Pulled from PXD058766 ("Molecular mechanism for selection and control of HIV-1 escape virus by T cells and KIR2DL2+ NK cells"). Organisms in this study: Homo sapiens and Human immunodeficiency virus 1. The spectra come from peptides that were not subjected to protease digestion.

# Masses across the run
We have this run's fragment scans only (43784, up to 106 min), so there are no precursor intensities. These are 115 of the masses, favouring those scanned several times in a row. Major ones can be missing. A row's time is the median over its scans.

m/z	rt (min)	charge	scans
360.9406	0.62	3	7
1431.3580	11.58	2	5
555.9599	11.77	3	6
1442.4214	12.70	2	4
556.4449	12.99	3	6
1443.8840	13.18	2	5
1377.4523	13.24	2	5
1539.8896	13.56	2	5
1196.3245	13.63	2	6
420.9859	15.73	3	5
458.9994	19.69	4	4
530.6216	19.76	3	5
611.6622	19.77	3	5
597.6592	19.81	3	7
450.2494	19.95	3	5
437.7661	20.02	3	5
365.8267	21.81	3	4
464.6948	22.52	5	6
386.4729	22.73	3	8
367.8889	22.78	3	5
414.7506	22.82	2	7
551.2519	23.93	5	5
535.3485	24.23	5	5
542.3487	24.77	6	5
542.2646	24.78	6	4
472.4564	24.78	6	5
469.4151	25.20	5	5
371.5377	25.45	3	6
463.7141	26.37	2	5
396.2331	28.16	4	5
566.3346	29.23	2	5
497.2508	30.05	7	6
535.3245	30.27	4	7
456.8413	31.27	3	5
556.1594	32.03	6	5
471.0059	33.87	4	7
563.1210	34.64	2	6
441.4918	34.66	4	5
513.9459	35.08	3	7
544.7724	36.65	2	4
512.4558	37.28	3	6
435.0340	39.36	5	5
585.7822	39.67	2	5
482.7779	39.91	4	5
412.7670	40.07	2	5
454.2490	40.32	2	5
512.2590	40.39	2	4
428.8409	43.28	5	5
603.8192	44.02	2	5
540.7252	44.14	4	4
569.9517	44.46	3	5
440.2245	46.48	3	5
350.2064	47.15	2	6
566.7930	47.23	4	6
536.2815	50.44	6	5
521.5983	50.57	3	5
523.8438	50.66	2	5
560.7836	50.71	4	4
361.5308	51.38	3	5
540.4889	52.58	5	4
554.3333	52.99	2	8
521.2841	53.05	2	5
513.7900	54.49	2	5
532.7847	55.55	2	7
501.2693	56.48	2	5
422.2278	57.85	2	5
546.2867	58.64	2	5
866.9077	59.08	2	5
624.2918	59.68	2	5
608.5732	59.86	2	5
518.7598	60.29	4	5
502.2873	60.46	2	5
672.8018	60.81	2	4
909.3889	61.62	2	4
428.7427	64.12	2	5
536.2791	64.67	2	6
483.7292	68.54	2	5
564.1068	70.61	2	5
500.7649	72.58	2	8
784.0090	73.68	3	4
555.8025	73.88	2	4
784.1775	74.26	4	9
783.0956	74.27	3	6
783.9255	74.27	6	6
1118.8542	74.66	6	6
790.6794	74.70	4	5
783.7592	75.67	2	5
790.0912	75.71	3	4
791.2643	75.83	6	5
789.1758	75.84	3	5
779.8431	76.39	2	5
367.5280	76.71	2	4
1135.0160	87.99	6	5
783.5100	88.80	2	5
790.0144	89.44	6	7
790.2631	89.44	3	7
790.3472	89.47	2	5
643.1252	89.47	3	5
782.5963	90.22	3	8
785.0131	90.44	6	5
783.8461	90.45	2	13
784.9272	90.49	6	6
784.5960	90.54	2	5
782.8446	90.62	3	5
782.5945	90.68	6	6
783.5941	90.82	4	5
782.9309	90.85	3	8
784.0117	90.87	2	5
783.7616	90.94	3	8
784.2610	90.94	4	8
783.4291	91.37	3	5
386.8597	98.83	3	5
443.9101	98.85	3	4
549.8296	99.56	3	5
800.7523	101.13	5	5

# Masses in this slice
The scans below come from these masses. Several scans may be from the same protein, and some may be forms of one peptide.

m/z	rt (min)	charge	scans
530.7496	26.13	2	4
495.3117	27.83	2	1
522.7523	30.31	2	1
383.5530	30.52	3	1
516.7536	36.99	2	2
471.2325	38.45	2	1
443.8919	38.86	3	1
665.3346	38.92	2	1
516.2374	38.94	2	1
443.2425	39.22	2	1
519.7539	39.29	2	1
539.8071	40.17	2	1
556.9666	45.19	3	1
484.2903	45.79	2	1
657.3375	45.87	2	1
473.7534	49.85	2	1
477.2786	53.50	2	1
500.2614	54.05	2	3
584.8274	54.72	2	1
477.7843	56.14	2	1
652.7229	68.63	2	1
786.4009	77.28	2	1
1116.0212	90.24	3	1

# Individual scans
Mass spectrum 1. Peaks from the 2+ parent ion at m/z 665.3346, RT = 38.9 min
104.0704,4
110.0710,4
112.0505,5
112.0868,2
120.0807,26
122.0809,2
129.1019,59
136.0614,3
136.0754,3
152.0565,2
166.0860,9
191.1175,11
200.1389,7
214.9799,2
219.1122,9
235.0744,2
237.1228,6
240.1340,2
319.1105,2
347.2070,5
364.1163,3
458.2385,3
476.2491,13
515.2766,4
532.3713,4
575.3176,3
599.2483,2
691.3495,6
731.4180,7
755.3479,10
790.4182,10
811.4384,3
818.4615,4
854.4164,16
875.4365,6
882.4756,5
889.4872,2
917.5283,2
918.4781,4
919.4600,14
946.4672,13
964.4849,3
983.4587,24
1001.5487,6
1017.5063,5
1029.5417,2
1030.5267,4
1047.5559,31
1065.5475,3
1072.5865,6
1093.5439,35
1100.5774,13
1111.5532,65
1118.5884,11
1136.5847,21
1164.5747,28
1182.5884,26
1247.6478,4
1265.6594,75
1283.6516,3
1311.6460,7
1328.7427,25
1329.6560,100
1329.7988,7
Peptide call: FAKEVRTGGM[Oxidation]AF
Probability correct: 99%
Also possible: none found
From: Fatty acid synthase (FASN, P49327)
Identified fragments: 112.0868 imm. R-NH3, 120.0807 imm. F, 166.0860 y1, 191.1175 a2, 219.1122 b2, 237.1228 y2, 347.2070 b3, 458.2385 b4-H2O, 476.2491 b4, 575.3176 b5, 599.2483 y6, 691.3495 y7-CH4SO, 731.4180 b6, 755.3479 y7, 790.4182 y8-CH4SO, 854.4164 y8, 889.4872 b8, 919.4600 y9-CH4SO, 983.4587 y9, 1029.5417 b10-CH4SO, 1047.5559 y10-CH4SO, 1065.5475 a10, 1093.5439 b10, 1100.5774 b11-CH4SO, 1111.5532 y10, 1118.5884 y11-CH4SO, 1136.5847 a11, 1164.5747 b11, 1182.5884 y11, 1329.6560 precursor

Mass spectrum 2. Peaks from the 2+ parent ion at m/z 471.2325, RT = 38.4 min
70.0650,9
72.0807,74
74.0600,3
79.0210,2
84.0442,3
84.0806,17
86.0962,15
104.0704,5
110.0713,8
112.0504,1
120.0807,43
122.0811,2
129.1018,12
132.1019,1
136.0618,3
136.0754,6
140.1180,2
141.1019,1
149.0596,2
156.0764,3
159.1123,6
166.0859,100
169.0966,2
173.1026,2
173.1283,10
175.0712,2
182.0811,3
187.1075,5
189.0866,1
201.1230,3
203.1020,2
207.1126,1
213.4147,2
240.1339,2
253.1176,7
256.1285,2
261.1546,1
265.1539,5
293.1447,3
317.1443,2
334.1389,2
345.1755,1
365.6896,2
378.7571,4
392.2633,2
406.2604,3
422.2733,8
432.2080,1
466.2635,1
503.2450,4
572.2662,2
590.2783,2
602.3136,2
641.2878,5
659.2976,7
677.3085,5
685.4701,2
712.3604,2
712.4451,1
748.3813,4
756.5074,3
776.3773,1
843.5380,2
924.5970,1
Peptide call: KGSTESSVF
Probability correct: 55%
Also possible: SSKEASSVF, 20%; other, 25%
Different peptides fit this precursor.
Identified fragments for the leading candidate: 72.0807 imm. V, 74.0600 imm. T, 84.0442 imm. E-H2O, 84.0806 imm. K-NH3, 120.0807 imm. F, 159.1123 internal-SV-CO, 166.0859 y1, 169.0966 b2-NH3, 175.0712 internal-SS, 187.1075 internal-SV, 189.0866 internal-ST, 256.1285 b3-NH3, 265.1539 y2, 503.2450 b5, 572.2662 b6-H2O, 590.2783 b6, 659.2976 b7-H2O, 677.3085 b7, 748.3813 a8, 776.3773 b8

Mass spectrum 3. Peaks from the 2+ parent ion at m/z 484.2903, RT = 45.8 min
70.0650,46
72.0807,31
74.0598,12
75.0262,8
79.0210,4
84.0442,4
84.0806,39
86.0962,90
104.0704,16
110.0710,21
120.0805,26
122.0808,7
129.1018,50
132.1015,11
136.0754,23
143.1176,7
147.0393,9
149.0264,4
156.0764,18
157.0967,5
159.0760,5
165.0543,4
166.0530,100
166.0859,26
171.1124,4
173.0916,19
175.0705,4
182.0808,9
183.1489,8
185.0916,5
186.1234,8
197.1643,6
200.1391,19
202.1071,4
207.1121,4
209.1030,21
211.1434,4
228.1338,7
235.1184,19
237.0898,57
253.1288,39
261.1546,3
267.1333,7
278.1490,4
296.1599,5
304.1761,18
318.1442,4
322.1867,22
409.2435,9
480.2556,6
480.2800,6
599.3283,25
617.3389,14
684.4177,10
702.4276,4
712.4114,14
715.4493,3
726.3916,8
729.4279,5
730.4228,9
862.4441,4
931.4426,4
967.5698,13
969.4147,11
Peptide call: KIFVGGIPH
Probability correct: 98%
Also possible: none found
From: DAZ-associated protein 1 (DAZAP1, Q96EP5)
Identified fragments: 70.0650 imm. P, 72.0807 imm. V, 84.0806 imm. K-NH3, 86.0962 imm. L/I, 110.0710 imm. H, 120.0805 imm. F, 156.0764 y1, 228.1338 internal-GGI, 235.1184 y2-H2O, 253.1288 y2, 480.2556 y5, 715.4493 b7, 726.3916 y7, 967.5698 precursor

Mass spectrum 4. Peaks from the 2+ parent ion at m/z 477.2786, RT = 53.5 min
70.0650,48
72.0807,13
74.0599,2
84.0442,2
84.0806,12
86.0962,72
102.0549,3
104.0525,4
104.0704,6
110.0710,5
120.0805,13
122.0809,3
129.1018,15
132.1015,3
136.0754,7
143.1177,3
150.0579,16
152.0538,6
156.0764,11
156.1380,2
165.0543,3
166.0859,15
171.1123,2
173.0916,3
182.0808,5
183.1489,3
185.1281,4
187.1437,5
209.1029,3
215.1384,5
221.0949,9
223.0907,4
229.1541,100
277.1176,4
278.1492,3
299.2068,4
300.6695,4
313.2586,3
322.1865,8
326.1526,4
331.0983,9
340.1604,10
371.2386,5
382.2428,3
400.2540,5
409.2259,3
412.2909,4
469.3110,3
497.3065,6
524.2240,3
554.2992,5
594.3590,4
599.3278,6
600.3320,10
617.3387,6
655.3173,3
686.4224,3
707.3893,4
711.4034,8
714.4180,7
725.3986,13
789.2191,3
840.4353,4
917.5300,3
Peptide call: KAVTPPMPL
Probability correct: 99%
Also possible: none found
From: Poly(U)-binding-splicing factor PUF60 (PUF60, Q9UHX1)
Identified fragments: 70.0650 imm. P, 72.0807 imm. V, 74.0599 imm. T, 84.0806 imm. K-NH3, 86.0962 imm. L/I, 104.0525 imm. M, 132.1015 y1, 143.1177 internal-AV-CO, 171.1123 internal-AV, 229.1541 y2, 299.2068 b3, 326.1526 internal-PPM, 382.2428 b4-H2O, 400.2540 b4, 469.3110 a5, 497.3065 b5, 554.2992 y5, 594.3590 b6, 707.3893 b7-H2O, 725.3986 b7

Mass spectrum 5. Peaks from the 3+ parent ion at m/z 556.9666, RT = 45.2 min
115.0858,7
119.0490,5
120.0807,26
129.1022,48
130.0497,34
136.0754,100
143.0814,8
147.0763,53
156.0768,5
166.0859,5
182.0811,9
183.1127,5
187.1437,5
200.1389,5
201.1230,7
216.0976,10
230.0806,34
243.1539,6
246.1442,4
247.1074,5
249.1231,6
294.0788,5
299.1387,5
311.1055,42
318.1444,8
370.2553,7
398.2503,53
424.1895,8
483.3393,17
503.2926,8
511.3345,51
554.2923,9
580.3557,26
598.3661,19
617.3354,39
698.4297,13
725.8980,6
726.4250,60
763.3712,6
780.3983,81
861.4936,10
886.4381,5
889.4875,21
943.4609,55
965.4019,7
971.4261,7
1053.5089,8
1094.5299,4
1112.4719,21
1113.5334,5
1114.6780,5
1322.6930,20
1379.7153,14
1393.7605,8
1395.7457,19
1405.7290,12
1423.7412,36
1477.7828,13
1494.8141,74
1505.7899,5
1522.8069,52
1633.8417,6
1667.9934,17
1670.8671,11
Peptide call: RGAIISQYYNRTVQ
Probability correct: 99%
Also possible: none found
From: Transmembrane channel-like protein 6 (TMC6, Q7Z403)
Identified fragments: 130.0497 y1-NH3, 136.0754 imm. Y, 147.0763 y1, 183.1127 internal-IS-H2O, 201.1230 internal-IS, 216.0976 internal-SQ, 246.1442 y2, 370.2553 a4, 398.2503 b4, 483.3393 a5, 503.2926 y4, 511.3345 b5, 580.3557 b6-H2O, 598.3661 b6, 617.3354 y5, 698.4297 a7, 726.4250 b7, 763.3712 y6-NH3, 780.3983 y6, 861.4936 a8, 889.4875 b8, 943.4609 y7, 1053.5089 y8-H2O, 1322.6930 b11, 1395.7457 a12, 1405.7290 b12-H2O, 1423.7412 b12, 1494.8141 a13, 1505.7899 b13-NH3, 1522.8069 b13

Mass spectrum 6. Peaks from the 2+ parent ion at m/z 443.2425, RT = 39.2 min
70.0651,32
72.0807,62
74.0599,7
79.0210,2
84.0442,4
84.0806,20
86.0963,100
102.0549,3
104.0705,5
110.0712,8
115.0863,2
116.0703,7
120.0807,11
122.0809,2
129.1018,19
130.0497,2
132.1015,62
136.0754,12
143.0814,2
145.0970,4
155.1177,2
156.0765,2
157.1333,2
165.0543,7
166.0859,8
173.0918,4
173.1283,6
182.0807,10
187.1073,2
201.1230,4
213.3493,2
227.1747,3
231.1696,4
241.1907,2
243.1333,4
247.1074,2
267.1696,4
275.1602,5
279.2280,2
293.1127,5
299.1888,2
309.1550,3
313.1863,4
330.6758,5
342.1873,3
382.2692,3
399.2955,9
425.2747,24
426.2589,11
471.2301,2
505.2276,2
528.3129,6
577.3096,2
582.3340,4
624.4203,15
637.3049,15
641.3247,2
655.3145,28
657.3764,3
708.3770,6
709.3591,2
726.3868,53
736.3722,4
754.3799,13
Peptide call: TARDGPGVL
Probability correct: 90%
Also possible: none found
From: Schlafen family member 5 (SLFN5, Q08AF3)
Identified fragments: 70.0651 imm. P, 72.0807 imm. V, 74.0599 a1, 86.0963 imm. L/I, 132.1015 y1, 145.0970 a2, 173.0918 b2, 231.1696 y2, 637.3049 b7-H2O, 655.3145 b7, 726.3868 a8, 736.3722 b8-H2O, 754.3799 b8

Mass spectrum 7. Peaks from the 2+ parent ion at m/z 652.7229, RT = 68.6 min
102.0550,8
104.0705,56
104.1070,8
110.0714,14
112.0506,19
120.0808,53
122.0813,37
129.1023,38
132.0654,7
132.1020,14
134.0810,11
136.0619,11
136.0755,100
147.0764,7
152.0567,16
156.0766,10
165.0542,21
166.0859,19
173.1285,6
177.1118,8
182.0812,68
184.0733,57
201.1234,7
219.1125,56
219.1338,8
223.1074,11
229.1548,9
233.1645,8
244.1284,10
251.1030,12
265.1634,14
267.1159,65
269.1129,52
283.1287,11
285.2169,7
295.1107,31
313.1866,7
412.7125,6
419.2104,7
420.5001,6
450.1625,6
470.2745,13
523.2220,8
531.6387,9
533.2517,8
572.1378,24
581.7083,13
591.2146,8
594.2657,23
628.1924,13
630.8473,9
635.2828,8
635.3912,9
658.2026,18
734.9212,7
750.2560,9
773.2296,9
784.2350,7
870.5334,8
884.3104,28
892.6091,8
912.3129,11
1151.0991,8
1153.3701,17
Peptide call: no confident match

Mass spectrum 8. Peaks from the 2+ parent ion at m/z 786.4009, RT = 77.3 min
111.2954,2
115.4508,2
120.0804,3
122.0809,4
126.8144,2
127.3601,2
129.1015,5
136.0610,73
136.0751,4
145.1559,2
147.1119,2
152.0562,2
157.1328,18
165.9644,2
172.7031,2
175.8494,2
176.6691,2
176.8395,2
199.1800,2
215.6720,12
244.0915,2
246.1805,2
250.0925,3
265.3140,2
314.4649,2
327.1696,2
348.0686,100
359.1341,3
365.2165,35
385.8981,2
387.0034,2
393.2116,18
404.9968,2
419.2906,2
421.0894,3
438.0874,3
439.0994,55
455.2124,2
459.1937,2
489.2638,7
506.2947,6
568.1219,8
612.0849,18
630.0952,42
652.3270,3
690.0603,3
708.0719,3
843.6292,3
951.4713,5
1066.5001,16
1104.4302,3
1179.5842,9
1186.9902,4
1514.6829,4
Peptide call: [Gln->pyro-Glu]-QPAIIDGELYNEVK
Probability correct: 90%
Also possible: none found
From: Nuclear migration protein nudC (NUDC, Q9Y266)
Identified fragments: 129.1015 y1-H2O, 136.0751 imm. Y, 147.1119 y1, 246.1805 y2, 365.2165 a4, 393.2116 b4, 489.2638 y4, 506.2947 b5, 652.3270 y5, 951.4713 y8, 1066.5001 y9, 1179.5842 y10

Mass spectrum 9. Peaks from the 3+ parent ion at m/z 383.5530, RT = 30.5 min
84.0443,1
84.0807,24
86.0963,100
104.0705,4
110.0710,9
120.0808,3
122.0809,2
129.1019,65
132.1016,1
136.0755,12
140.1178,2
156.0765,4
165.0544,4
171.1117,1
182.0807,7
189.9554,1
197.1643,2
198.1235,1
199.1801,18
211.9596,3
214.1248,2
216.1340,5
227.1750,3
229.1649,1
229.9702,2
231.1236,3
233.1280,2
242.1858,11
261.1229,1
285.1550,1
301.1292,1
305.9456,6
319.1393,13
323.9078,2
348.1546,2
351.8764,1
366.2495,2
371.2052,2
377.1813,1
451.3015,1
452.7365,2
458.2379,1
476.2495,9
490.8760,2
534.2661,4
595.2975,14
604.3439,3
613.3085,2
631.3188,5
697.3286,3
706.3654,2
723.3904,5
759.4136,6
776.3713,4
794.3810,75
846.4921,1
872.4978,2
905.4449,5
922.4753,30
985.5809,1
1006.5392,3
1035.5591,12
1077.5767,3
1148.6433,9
Peptide call: IIKPYSKHY
Probability correct: 99%
Also possible: none found
From: N-lysine methyltransferase SMYD2 (SMYD2, Q9NRG4)
Identified fragments: 84.0807 imm. K-NH3, 86.0963 imm. L/I, 110.0710 imm. H, 136.0755 imm. Y, 182.0807 y1, 198.1235 internal-SK-H2O, 199.1801 a2, 216.1340 internal-SK, 227.1750 b2, 233.1280 internal-PY-CO, 242.1858 internal-IK, 261.1229 internal-PY, 301.1292 y2-H2O, 319.1393 y2, 348.1546 internal-PYS, 452.7365 y7-H2O++, 476.2495 internal-KPYS, 534.2661 y4, 613.3085 internal-PYSKH, 697.3286 y5, 776.3713 y6-H2O, 794.3810 y6, 905.4449 y7-NH3, 922.4753 y7, 1035.5591 y8, 1148.6433 precursor

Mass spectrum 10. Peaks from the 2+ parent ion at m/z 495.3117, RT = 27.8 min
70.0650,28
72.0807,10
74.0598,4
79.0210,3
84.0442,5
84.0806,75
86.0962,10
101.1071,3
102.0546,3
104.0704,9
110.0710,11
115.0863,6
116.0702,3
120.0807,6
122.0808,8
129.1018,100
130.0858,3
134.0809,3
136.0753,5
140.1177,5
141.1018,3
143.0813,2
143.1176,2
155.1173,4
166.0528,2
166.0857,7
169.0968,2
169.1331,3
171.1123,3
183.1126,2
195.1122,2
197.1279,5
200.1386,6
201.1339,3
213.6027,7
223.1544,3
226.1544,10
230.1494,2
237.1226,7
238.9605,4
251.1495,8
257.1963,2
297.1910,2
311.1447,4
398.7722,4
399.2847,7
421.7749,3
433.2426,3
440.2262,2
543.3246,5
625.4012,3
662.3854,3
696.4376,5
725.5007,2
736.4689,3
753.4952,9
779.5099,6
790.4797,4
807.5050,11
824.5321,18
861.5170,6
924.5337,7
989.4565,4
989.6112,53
Peptide call: KAKTKPVAF
Probability correct: 99%
Also possible: none found
From: Voltage-dependent L-type calcium channel subunit beta-1 (CACNB1, Q02641) (or a close relative)
Identified fragments: 70.0650 imm. P, 72.0807 imm. V, 74.0598 imm. T, 84.0806 imm. K-NH3, 101.1071 a1, 120.0807 imm. F, 166.0857 y1, 183.1126 b2-NH3, 200.1386 b2, 237.1226 y2, 433.2426 y4, 662.3854 y6, 725.5007 a7, 736.4689 b7-NH3, 753.4952 b7, 790.4797 y7, 807.5050 b8-NH3, 824.5321 b8, 861.5170 y8, 989.6112 precursor

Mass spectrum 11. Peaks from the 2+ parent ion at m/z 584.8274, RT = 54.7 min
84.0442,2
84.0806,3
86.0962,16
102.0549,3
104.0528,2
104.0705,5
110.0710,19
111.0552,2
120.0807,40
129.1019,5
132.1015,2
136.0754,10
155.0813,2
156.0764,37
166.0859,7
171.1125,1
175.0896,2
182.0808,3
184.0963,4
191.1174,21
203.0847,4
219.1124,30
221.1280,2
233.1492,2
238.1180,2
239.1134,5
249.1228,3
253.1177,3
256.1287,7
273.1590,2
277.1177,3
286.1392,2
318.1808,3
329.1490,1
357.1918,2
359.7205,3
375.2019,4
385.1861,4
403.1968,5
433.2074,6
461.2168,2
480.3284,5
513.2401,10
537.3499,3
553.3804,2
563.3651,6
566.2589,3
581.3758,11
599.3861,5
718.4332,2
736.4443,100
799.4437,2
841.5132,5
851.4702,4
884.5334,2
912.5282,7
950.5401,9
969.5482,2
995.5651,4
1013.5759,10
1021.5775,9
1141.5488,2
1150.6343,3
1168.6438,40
Peptide call: FAVDPRIITH
Probability correct: 99%
Also possible: none found
From: Probable helicase with zinc finger domain (HELZ, P42694)
Identified fragments: 86.0962 imm. L/I, 110.0710 imm. H, 120.0807 imm. F, 156.0764 y1, 171.1125 internal-AV, 191.1174 a2, 219.1124 b2, 239.1134 y2-H2O, 286.1392 internal-AVD, 318.1808 b3, 359.7205 y6-H2O++, 433.2074 b4, 480.3284 internal-PRII, 581.3758 internal-PRIIT, 718.4332 y6-H2O, 736.4443 y6, 799.4437 b7, 851.4702 y7, 884.5334 a8, 912.5282 b8, 950.5401 y8, 995.5651 b9-H2O, 1013.5759 b9, 1021.5775 y9, 1168.6438 precursor

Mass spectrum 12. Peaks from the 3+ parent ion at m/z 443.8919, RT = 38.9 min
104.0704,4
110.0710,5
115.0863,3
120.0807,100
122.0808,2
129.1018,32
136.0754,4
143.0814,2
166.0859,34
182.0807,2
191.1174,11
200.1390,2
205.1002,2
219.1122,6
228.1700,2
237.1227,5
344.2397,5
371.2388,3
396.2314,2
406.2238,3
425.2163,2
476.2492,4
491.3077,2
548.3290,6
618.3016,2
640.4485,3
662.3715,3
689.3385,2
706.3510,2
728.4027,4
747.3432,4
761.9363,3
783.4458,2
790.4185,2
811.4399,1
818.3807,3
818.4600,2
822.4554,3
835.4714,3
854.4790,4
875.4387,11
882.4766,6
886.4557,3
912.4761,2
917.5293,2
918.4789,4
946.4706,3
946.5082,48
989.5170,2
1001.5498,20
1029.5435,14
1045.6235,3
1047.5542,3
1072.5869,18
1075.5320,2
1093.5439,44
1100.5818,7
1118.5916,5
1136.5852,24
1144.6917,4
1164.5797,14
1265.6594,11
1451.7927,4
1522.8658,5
The same neutral mass as scan 1, in a different charge state and at about the same time. The peaks in common include that scan's b2, b4, b10, b11, y1 and y2.
Peptide call: FAKEVRTGGM[Oxidation]AF
Probability correct: 90%
Also possible: none found
From: Fatty acid synthase (FASN, P49327)
Identified fragments: 120.0807 imm. F, 166.0859 y1, 191.1174 a2, 200.1390 internal-AK, 219.1122 b2, 237.1227 y2, 476.2492 b4, 790.4185 y8-CH4SO, 946.5082 b9, 1029.5435 b10-CH4SO, 1047.5542 y10-CH4SO, 1075.5320 b10-H2O, 1093.5439 b10, 1100.5818 b11-CH4SO, 1118.5916 y11-CH4SO, 1136.5852 a11, 1164.5797 b11

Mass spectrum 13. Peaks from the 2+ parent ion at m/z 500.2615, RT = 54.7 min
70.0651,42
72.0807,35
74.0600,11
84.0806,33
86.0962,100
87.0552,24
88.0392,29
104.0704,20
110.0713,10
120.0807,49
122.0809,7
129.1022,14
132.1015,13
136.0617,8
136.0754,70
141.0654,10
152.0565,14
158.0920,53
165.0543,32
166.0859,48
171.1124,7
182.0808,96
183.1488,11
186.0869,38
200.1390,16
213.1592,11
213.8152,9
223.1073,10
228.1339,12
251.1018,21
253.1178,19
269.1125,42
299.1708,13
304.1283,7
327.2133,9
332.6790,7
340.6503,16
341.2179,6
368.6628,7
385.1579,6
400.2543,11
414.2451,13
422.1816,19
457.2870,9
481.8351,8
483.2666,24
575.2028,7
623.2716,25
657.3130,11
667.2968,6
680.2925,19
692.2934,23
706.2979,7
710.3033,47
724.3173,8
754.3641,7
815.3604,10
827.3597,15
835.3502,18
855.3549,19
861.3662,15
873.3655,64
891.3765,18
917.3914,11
Peptide call: KSALPYSSF
Probability correct: 65%
Also possible: other, 35%
From: YLP motif-containing protein 1 (YLPM1, P49750), if the peptide is right
Identified fragments: 70.0651 imm. P, 84.0806 imm. K-NH3, 86.0962 imm. L/I, 120.0807 imm. F, 136.0754 imm. Y, 166.0859 y1, 253.1178 y2, 400.2543 b4

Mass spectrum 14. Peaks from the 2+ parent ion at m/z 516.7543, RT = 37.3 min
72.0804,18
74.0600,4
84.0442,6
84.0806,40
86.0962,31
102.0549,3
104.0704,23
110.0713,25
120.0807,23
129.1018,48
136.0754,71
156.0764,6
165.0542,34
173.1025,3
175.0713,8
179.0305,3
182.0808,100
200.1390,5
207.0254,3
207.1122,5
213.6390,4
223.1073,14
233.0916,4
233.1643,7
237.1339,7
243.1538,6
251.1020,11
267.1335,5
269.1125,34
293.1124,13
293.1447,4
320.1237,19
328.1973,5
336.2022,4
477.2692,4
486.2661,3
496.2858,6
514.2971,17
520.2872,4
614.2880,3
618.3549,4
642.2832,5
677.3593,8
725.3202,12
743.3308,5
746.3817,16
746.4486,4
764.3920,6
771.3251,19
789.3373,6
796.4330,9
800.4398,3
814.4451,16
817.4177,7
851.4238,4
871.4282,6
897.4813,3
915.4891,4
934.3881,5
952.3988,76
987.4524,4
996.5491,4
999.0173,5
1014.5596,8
Peptide call: KAQSVYSSY
Probability correct: 99%
Also possible: none found
From: Schlafen family member 5 (SLFN5, Q08AF3)
Identified fragments: 72.0804 imm. V, 84.0442 imm. Q-NH3, 84.0806 imm. K-NH3, 136.0754 imm. Y, 182.0808 y1, 200.1390 b2, 251.1020 y2-H2O, 269.1125 y2, 328.1973 b3, 496.2858 b5-H2O, 514.2971 b5, 677.3593 b6, 746.3817 b7-H2O, 764.3920 b7, 851.4238 b8

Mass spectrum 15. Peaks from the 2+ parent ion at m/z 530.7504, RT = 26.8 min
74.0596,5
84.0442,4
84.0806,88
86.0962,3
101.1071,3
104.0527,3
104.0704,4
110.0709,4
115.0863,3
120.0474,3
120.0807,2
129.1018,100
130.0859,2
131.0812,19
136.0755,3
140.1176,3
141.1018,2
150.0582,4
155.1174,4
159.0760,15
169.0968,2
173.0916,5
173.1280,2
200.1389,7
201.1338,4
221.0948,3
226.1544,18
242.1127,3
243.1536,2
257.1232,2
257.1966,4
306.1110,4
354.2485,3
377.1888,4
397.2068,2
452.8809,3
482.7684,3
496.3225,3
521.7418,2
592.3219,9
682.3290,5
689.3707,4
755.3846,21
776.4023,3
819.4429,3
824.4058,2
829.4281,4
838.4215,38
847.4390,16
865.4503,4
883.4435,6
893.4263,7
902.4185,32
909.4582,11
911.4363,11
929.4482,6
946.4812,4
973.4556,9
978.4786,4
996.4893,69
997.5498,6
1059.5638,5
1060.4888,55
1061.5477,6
Peptide call: SAM[Oxidation]YSRKAM
Probability correct: 99%
Also possible: none found
From: Large ribosomal subunit protein eL6 (RPL6, Q02878)
Identified fragments: 84.0806 imm. K-NH3, 101.1071 imm. K, 104.0527 imm. M, 131.0812 a2, 136.0755 imm. Y, 150.0582 y1, 159.0760 b2, 221.0948 y2, 242.1127 b3-CH4SO, 306.1110 b3, 521.7418 precursor-H2O++, 592.3219 y5, 755.3846 y6, 776.4023 b7-CH4SO, 838.4215 y7-CH4SO, 847.4390 b8-CH4SO, 883.4435 a8, 893.4263 b8-H2O, 902.4185 y7, 909.4582 y8-CH4SO, 911.4363 b8, 973.4556 y8, 1060.4888 precursor

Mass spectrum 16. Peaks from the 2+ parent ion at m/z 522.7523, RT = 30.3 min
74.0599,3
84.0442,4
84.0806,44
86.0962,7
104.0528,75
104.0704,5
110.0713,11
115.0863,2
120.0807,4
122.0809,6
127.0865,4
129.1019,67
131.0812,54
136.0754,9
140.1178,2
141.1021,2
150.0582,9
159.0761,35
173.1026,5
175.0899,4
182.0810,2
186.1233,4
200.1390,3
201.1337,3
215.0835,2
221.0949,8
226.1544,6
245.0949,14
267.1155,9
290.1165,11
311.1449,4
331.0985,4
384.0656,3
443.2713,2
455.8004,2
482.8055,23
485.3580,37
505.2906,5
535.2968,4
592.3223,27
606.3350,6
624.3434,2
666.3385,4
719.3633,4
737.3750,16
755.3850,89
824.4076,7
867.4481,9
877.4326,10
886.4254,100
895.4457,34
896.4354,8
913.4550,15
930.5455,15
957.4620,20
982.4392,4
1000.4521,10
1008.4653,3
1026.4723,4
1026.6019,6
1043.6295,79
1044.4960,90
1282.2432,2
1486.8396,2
Against scan 15, the neutral mass is about 16.00 Da lighter. The peaks in common include scan 15's b2, y1, y2, y5 and y6. Shifted by that mass: scan 15's b3 to 290.1165, b8 to 895.4457, y7 to 886.4254, y8 to 957.4620.
Peptide call: SAMYSRKAM
Probability correct: 99%
Also possible: none found
From: Large ribosomal subunit protein eL6 (RPL6, Q02878)
Identified fragments: 84.0806 imm. K-NH3, 104.0528 imm. M, 131.0812 a2, 136.0754 imm. Y, 150.0582 y1, 159.0761 b2, 200.1390 internal-KA, 221.0949 y2, 290.1165 b3, 443.2713 internal-SRKA, 505.2906 y4, 535.2968 internal-YSRK, 592.3223 y5, 737.3750 y6-H2O, 755.3850 y6, 824.4076 b7, 867.4481 a8, 877.4326 b8-H2O, 886.4254 y7, 895.4457 b8, 957.4620 y8, 1044.4960 precursor

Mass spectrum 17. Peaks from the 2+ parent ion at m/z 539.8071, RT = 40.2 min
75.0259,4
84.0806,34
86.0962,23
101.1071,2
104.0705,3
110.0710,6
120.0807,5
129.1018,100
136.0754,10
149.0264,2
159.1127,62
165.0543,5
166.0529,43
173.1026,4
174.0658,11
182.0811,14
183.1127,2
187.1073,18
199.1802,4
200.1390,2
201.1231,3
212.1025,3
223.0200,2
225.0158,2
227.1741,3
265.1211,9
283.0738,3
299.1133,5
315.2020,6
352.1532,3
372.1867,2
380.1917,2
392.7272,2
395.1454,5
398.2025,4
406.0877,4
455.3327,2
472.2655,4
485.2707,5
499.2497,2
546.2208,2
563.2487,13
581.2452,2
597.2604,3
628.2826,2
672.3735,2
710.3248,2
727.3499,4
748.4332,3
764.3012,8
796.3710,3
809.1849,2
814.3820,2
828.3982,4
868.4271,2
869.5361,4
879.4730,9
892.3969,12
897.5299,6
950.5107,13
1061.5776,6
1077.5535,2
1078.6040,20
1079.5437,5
Peptide call: KAMSRPILY
Probability correct: 99%
Also possible: none found
From: Cytoplasmic dynein 1 heavy chain 1 (DYNC1H1, Q14204)
Identified fragments: 84.0806 imm. K-NH3, 86.0962 imm. L/I, 101.1071 a1, 136.0754 imm. Y, 182.0811 y1, 183.1127 b2-NH3, 200.1390 b2, 392.7272 b7++, 748.4332 y6, 869.5361 a8, 879.4730 y7, 897.5299 b8, 950.5107 y8, 1078.6040 precursor

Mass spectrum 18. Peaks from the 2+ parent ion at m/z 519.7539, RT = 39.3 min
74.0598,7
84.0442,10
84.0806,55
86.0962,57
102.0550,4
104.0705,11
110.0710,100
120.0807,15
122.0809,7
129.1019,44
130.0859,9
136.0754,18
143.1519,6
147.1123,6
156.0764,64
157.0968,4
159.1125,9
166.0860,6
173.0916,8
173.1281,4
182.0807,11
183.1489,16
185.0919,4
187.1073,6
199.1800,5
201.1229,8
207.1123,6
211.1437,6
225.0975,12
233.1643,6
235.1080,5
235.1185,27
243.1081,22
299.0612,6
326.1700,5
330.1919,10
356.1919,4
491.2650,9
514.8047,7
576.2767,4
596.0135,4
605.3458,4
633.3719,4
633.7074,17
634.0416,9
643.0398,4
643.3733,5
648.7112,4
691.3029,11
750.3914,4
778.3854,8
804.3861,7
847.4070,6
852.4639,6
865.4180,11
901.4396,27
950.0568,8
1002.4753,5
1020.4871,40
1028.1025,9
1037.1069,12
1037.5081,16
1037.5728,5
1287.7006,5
Peptide call: HPIDGYLSH
Probability correct: 99%
Also possible: none found
From: SPARC (SPARC, P09486)
Identified fragments: 86.0962 imm. L/I, 110.0710 imm. H, 136.0754 imm. Y, 156.0764 y1, 173.1281 internal-LS-CO, 183.1489 internal-PI-CO, 201.1229 internal-LS, 211.1437 internal-PI, 225.0975 y2-H2O, 235.1185 b2, 243.1081 y2, 326.1700 internal-PID, 330.1919 b3-H2O, 356.1919 y3, 576.2767 y5, 691.3029 y6, 778.3854 b7-H2O, 804.3861 y7, 865.4180 b8-H2O, 901.4396 y8

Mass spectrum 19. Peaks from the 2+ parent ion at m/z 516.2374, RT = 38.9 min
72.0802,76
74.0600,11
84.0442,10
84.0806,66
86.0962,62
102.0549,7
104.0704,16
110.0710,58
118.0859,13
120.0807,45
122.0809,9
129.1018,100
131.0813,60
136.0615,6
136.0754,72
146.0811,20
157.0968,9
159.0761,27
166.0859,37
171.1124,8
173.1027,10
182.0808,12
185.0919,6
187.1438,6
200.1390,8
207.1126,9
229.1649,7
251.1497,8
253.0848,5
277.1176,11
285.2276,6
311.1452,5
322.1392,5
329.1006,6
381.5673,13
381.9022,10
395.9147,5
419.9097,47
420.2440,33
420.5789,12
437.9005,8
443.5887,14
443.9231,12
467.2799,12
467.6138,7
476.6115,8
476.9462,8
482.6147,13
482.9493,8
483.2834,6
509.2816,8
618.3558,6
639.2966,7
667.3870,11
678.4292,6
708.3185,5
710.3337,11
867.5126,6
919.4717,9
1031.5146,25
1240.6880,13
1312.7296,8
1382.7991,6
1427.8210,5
Peptide call: SAYAKSEEF
Probability correct: 98%
Also possible: none found
From: Interferon gamma receptor 1 (IFNGR1, P15260)
Identified fragments: 84.0442 imm. E-H2O, 84.0806 imm. K-NH3, 102.0549 imm. E, 120.0807 imm. F, 131.0813 a2, 136.0754 imm. Y, 159.0761 b2, 166.0859 y1, 277.1176 y2-H2O, 311.1452 y5-H2O++, 322.1392 b3, 639.2966 y5, 710.3337 y6

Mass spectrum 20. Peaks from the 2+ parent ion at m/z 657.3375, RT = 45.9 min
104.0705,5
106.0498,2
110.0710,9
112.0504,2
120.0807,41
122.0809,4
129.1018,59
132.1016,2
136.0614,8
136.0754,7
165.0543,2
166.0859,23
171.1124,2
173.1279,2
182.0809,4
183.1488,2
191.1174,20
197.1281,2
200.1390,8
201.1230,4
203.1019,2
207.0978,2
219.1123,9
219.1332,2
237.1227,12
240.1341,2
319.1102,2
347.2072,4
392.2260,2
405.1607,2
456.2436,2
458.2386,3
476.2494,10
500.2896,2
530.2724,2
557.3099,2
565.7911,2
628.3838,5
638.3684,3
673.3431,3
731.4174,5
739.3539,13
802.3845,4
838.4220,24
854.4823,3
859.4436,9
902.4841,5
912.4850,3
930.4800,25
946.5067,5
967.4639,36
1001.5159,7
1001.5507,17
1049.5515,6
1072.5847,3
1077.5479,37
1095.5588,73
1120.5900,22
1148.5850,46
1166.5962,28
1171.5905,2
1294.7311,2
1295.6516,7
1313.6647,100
Against scan 12, this peptide measures about 15.99 Da lighter. Recurring here: scan 12's b2, b4, b9, y1 and y2. Shifted by that mass: scan 12's b10 to 1077.5479, b11 to 1148.5850.
Peptide call: FAKEVRTGGMAF
Probability correct: 99%
Also possible: none found
From: Fatty acid synthase (FASN, P49327)
Identified fragments: 120.0807 imm. F, 166.0859 y1, 191.1174 a2, 200.1390 internal-AK, 219.1123 b2, 237.1227 y2, 347.2072 b3, 458.2386 b4-H2O, 476.2494 b4, 530.2724 b10-H2O++, 557.3099 b5-H2O, 565.7911 b11-H2O++, 731.4174 b6, 739.3539 y7, 838.4220 y8, 946.5067 b9, 967.4639 y9, 1049.5515 a10, 1077.5479 b10, 1095.5588 y10, 1120.5900 a11, 1148.5850 b11, 1166.5962 y11, 1313.6647 precursor

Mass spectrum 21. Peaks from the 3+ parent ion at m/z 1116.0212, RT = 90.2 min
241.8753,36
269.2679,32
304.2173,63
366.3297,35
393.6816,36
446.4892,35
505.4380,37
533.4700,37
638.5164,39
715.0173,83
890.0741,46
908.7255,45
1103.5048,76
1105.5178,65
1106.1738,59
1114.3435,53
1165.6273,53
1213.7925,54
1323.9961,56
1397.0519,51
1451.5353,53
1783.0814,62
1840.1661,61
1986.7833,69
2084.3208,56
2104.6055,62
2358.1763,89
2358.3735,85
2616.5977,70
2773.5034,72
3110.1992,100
Peptide call: unassigned

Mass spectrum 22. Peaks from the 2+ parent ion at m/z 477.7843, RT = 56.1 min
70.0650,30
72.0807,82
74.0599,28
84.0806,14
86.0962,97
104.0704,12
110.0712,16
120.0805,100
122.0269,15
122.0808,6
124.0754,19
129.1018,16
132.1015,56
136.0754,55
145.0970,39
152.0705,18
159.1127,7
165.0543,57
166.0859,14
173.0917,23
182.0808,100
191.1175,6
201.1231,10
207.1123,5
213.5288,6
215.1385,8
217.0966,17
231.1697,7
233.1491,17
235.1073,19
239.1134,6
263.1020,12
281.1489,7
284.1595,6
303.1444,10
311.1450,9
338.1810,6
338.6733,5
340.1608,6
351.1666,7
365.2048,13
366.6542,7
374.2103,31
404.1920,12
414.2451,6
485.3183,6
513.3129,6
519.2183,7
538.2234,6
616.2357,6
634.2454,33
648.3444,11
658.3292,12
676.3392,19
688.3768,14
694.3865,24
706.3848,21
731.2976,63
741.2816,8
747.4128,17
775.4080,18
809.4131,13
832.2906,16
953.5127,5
Peptide call: TATVHITVL
Probability correct: 80%
Also possible: other, 20%
From: Cadherin-13 (CDH13, P55290), if the peptide is right
Identified fragments: 72.0807 imm. V, 74.0599 a1, 86.0962 imm. L/I, 110.0712 imm. H, 132.1015 y1, 145.0970 a2, 173.0917 b2, 231.1697 y2, 338.1810 internal-TVH, 706.3848 b7-H2O

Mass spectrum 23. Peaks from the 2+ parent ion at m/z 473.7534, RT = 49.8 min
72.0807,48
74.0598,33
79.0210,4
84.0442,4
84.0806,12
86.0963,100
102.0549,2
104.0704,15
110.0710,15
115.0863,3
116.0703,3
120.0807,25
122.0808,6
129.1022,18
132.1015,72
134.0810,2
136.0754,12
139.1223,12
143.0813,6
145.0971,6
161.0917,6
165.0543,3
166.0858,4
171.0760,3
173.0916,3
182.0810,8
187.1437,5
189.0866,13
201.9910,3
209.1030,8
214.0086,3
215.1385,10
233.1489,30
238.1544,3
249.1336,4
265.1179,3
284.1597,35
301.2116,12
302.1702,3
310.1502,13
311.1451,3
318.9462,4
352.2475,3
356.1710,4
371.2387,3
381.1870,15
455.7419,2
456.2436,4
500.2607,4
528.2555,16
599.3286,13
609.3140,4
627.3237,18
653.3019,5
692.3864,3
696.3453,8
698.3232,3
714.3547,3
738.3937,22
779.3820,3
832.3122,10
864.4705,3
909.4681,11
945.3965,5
Peptide call: TAHAFVSTL
Probability correct: 99%
Also possible: none found
From: Fatty acid synthase (FASN, P49327)
Identified fragments: 72.0807 imm. V, 74.0598 a1, 86.0963 imm. L/I, 110.0710 imm. H, 120.0807 imm. F, 132.1015 y1, 145.0971 a2, 161.0917 internal-ST-CO, 171.0760 internal-ST-H2O, 173.0916 b2, 189.0866 internal-ST, 209.1030 internal-AH, 215.1385 y2-H2O, 233.1489 y2, 302.1702 y3-H2O, 310.1502 b3, 356.1710 internal-HAF, 381.1870 b4, 500.2607 a5, 528.2555 b5, 599.3286 a6, 609.3140 b6-H2O, 627.3237 b6, 696.3453 b7-H2O, 714.3547 b7

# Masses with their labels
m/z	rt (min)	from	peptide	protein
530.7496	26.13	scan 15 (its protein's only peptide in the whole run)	SAM[Oxidation]YSRKAM	RPL6 (rests on one peptide)
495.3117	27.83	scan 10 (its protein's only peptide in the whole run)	KAKTKPVAF	CACNB1 (or a close relative) (rests on one peptide)
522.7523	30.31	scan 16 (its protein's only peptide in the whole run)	SAMYSRKAM	RPL6 (rests on one peptide)
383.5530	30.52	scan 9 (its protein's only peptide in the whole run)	IIKPYSKHY	SMYD2 (rests on one peptide)
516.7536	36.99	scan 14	KAQSVYSSY	SLFN5
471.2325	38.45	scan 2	KGSTESSVF (uncertain)	-
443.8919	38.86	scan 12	FAKEVRTGGM[Oxidation]AF	FASN
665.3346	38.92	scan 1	FAKEVRTGGM[Oxidation]AF	FASN
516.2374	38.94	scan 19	SAYAKSEEF	IFNGR1
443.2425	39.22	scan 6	TARDGPGVL	SLFN5
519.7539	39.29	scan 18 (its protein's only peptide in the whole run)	HPIDGYLSH	SPARC (rests on one peptide)
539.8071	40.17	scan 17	KAMSRPILY	DYNC1H1
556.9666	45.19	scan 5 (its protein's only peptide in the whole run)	RGAIISQYYNRTVQ	TMC6 (rests on one peptide)
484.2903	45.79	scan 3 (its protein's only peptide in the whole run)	KIFVGGIPH	DAZAP1 (rests on one peptide)
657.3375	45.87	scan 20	FAKEVRTGGMAF	FASN
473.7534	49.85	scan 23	TAHAFVSTL	FASN
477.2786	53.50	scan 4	KAVTPPMPL	PUF60
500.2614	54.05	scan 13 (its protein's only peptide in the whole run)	KSALPYSSF (uncertain)	YLPM1, if the peptide is right (rests on one peptide)
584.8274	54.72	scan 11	FAVDPRIITH	HELZ
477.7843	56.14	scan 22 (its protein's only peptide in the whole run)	TATVHITVL (uncertain)	CDH13, if the peptide is right (rests on one peptide)
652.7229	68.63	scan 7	unknown	-
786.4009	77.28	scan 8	[Gln->pyro-Glu]-QPAIIDGELYNEVK	NUDC
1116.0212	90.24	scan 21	unknown	-

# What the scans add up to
- Scans 1, 12, 20 and 23: 2 peptides of Fatty acid synthase (FASN, P49327). These scans cover residues 671-682 and 1528-1536 of its 2511 residues.
- Scans 6 and 14: 2 peptides of Schlafen family member 5 (SLFN5, Q08AF3). These scans cover residues 502-510 and 671-679 of its 891 residues.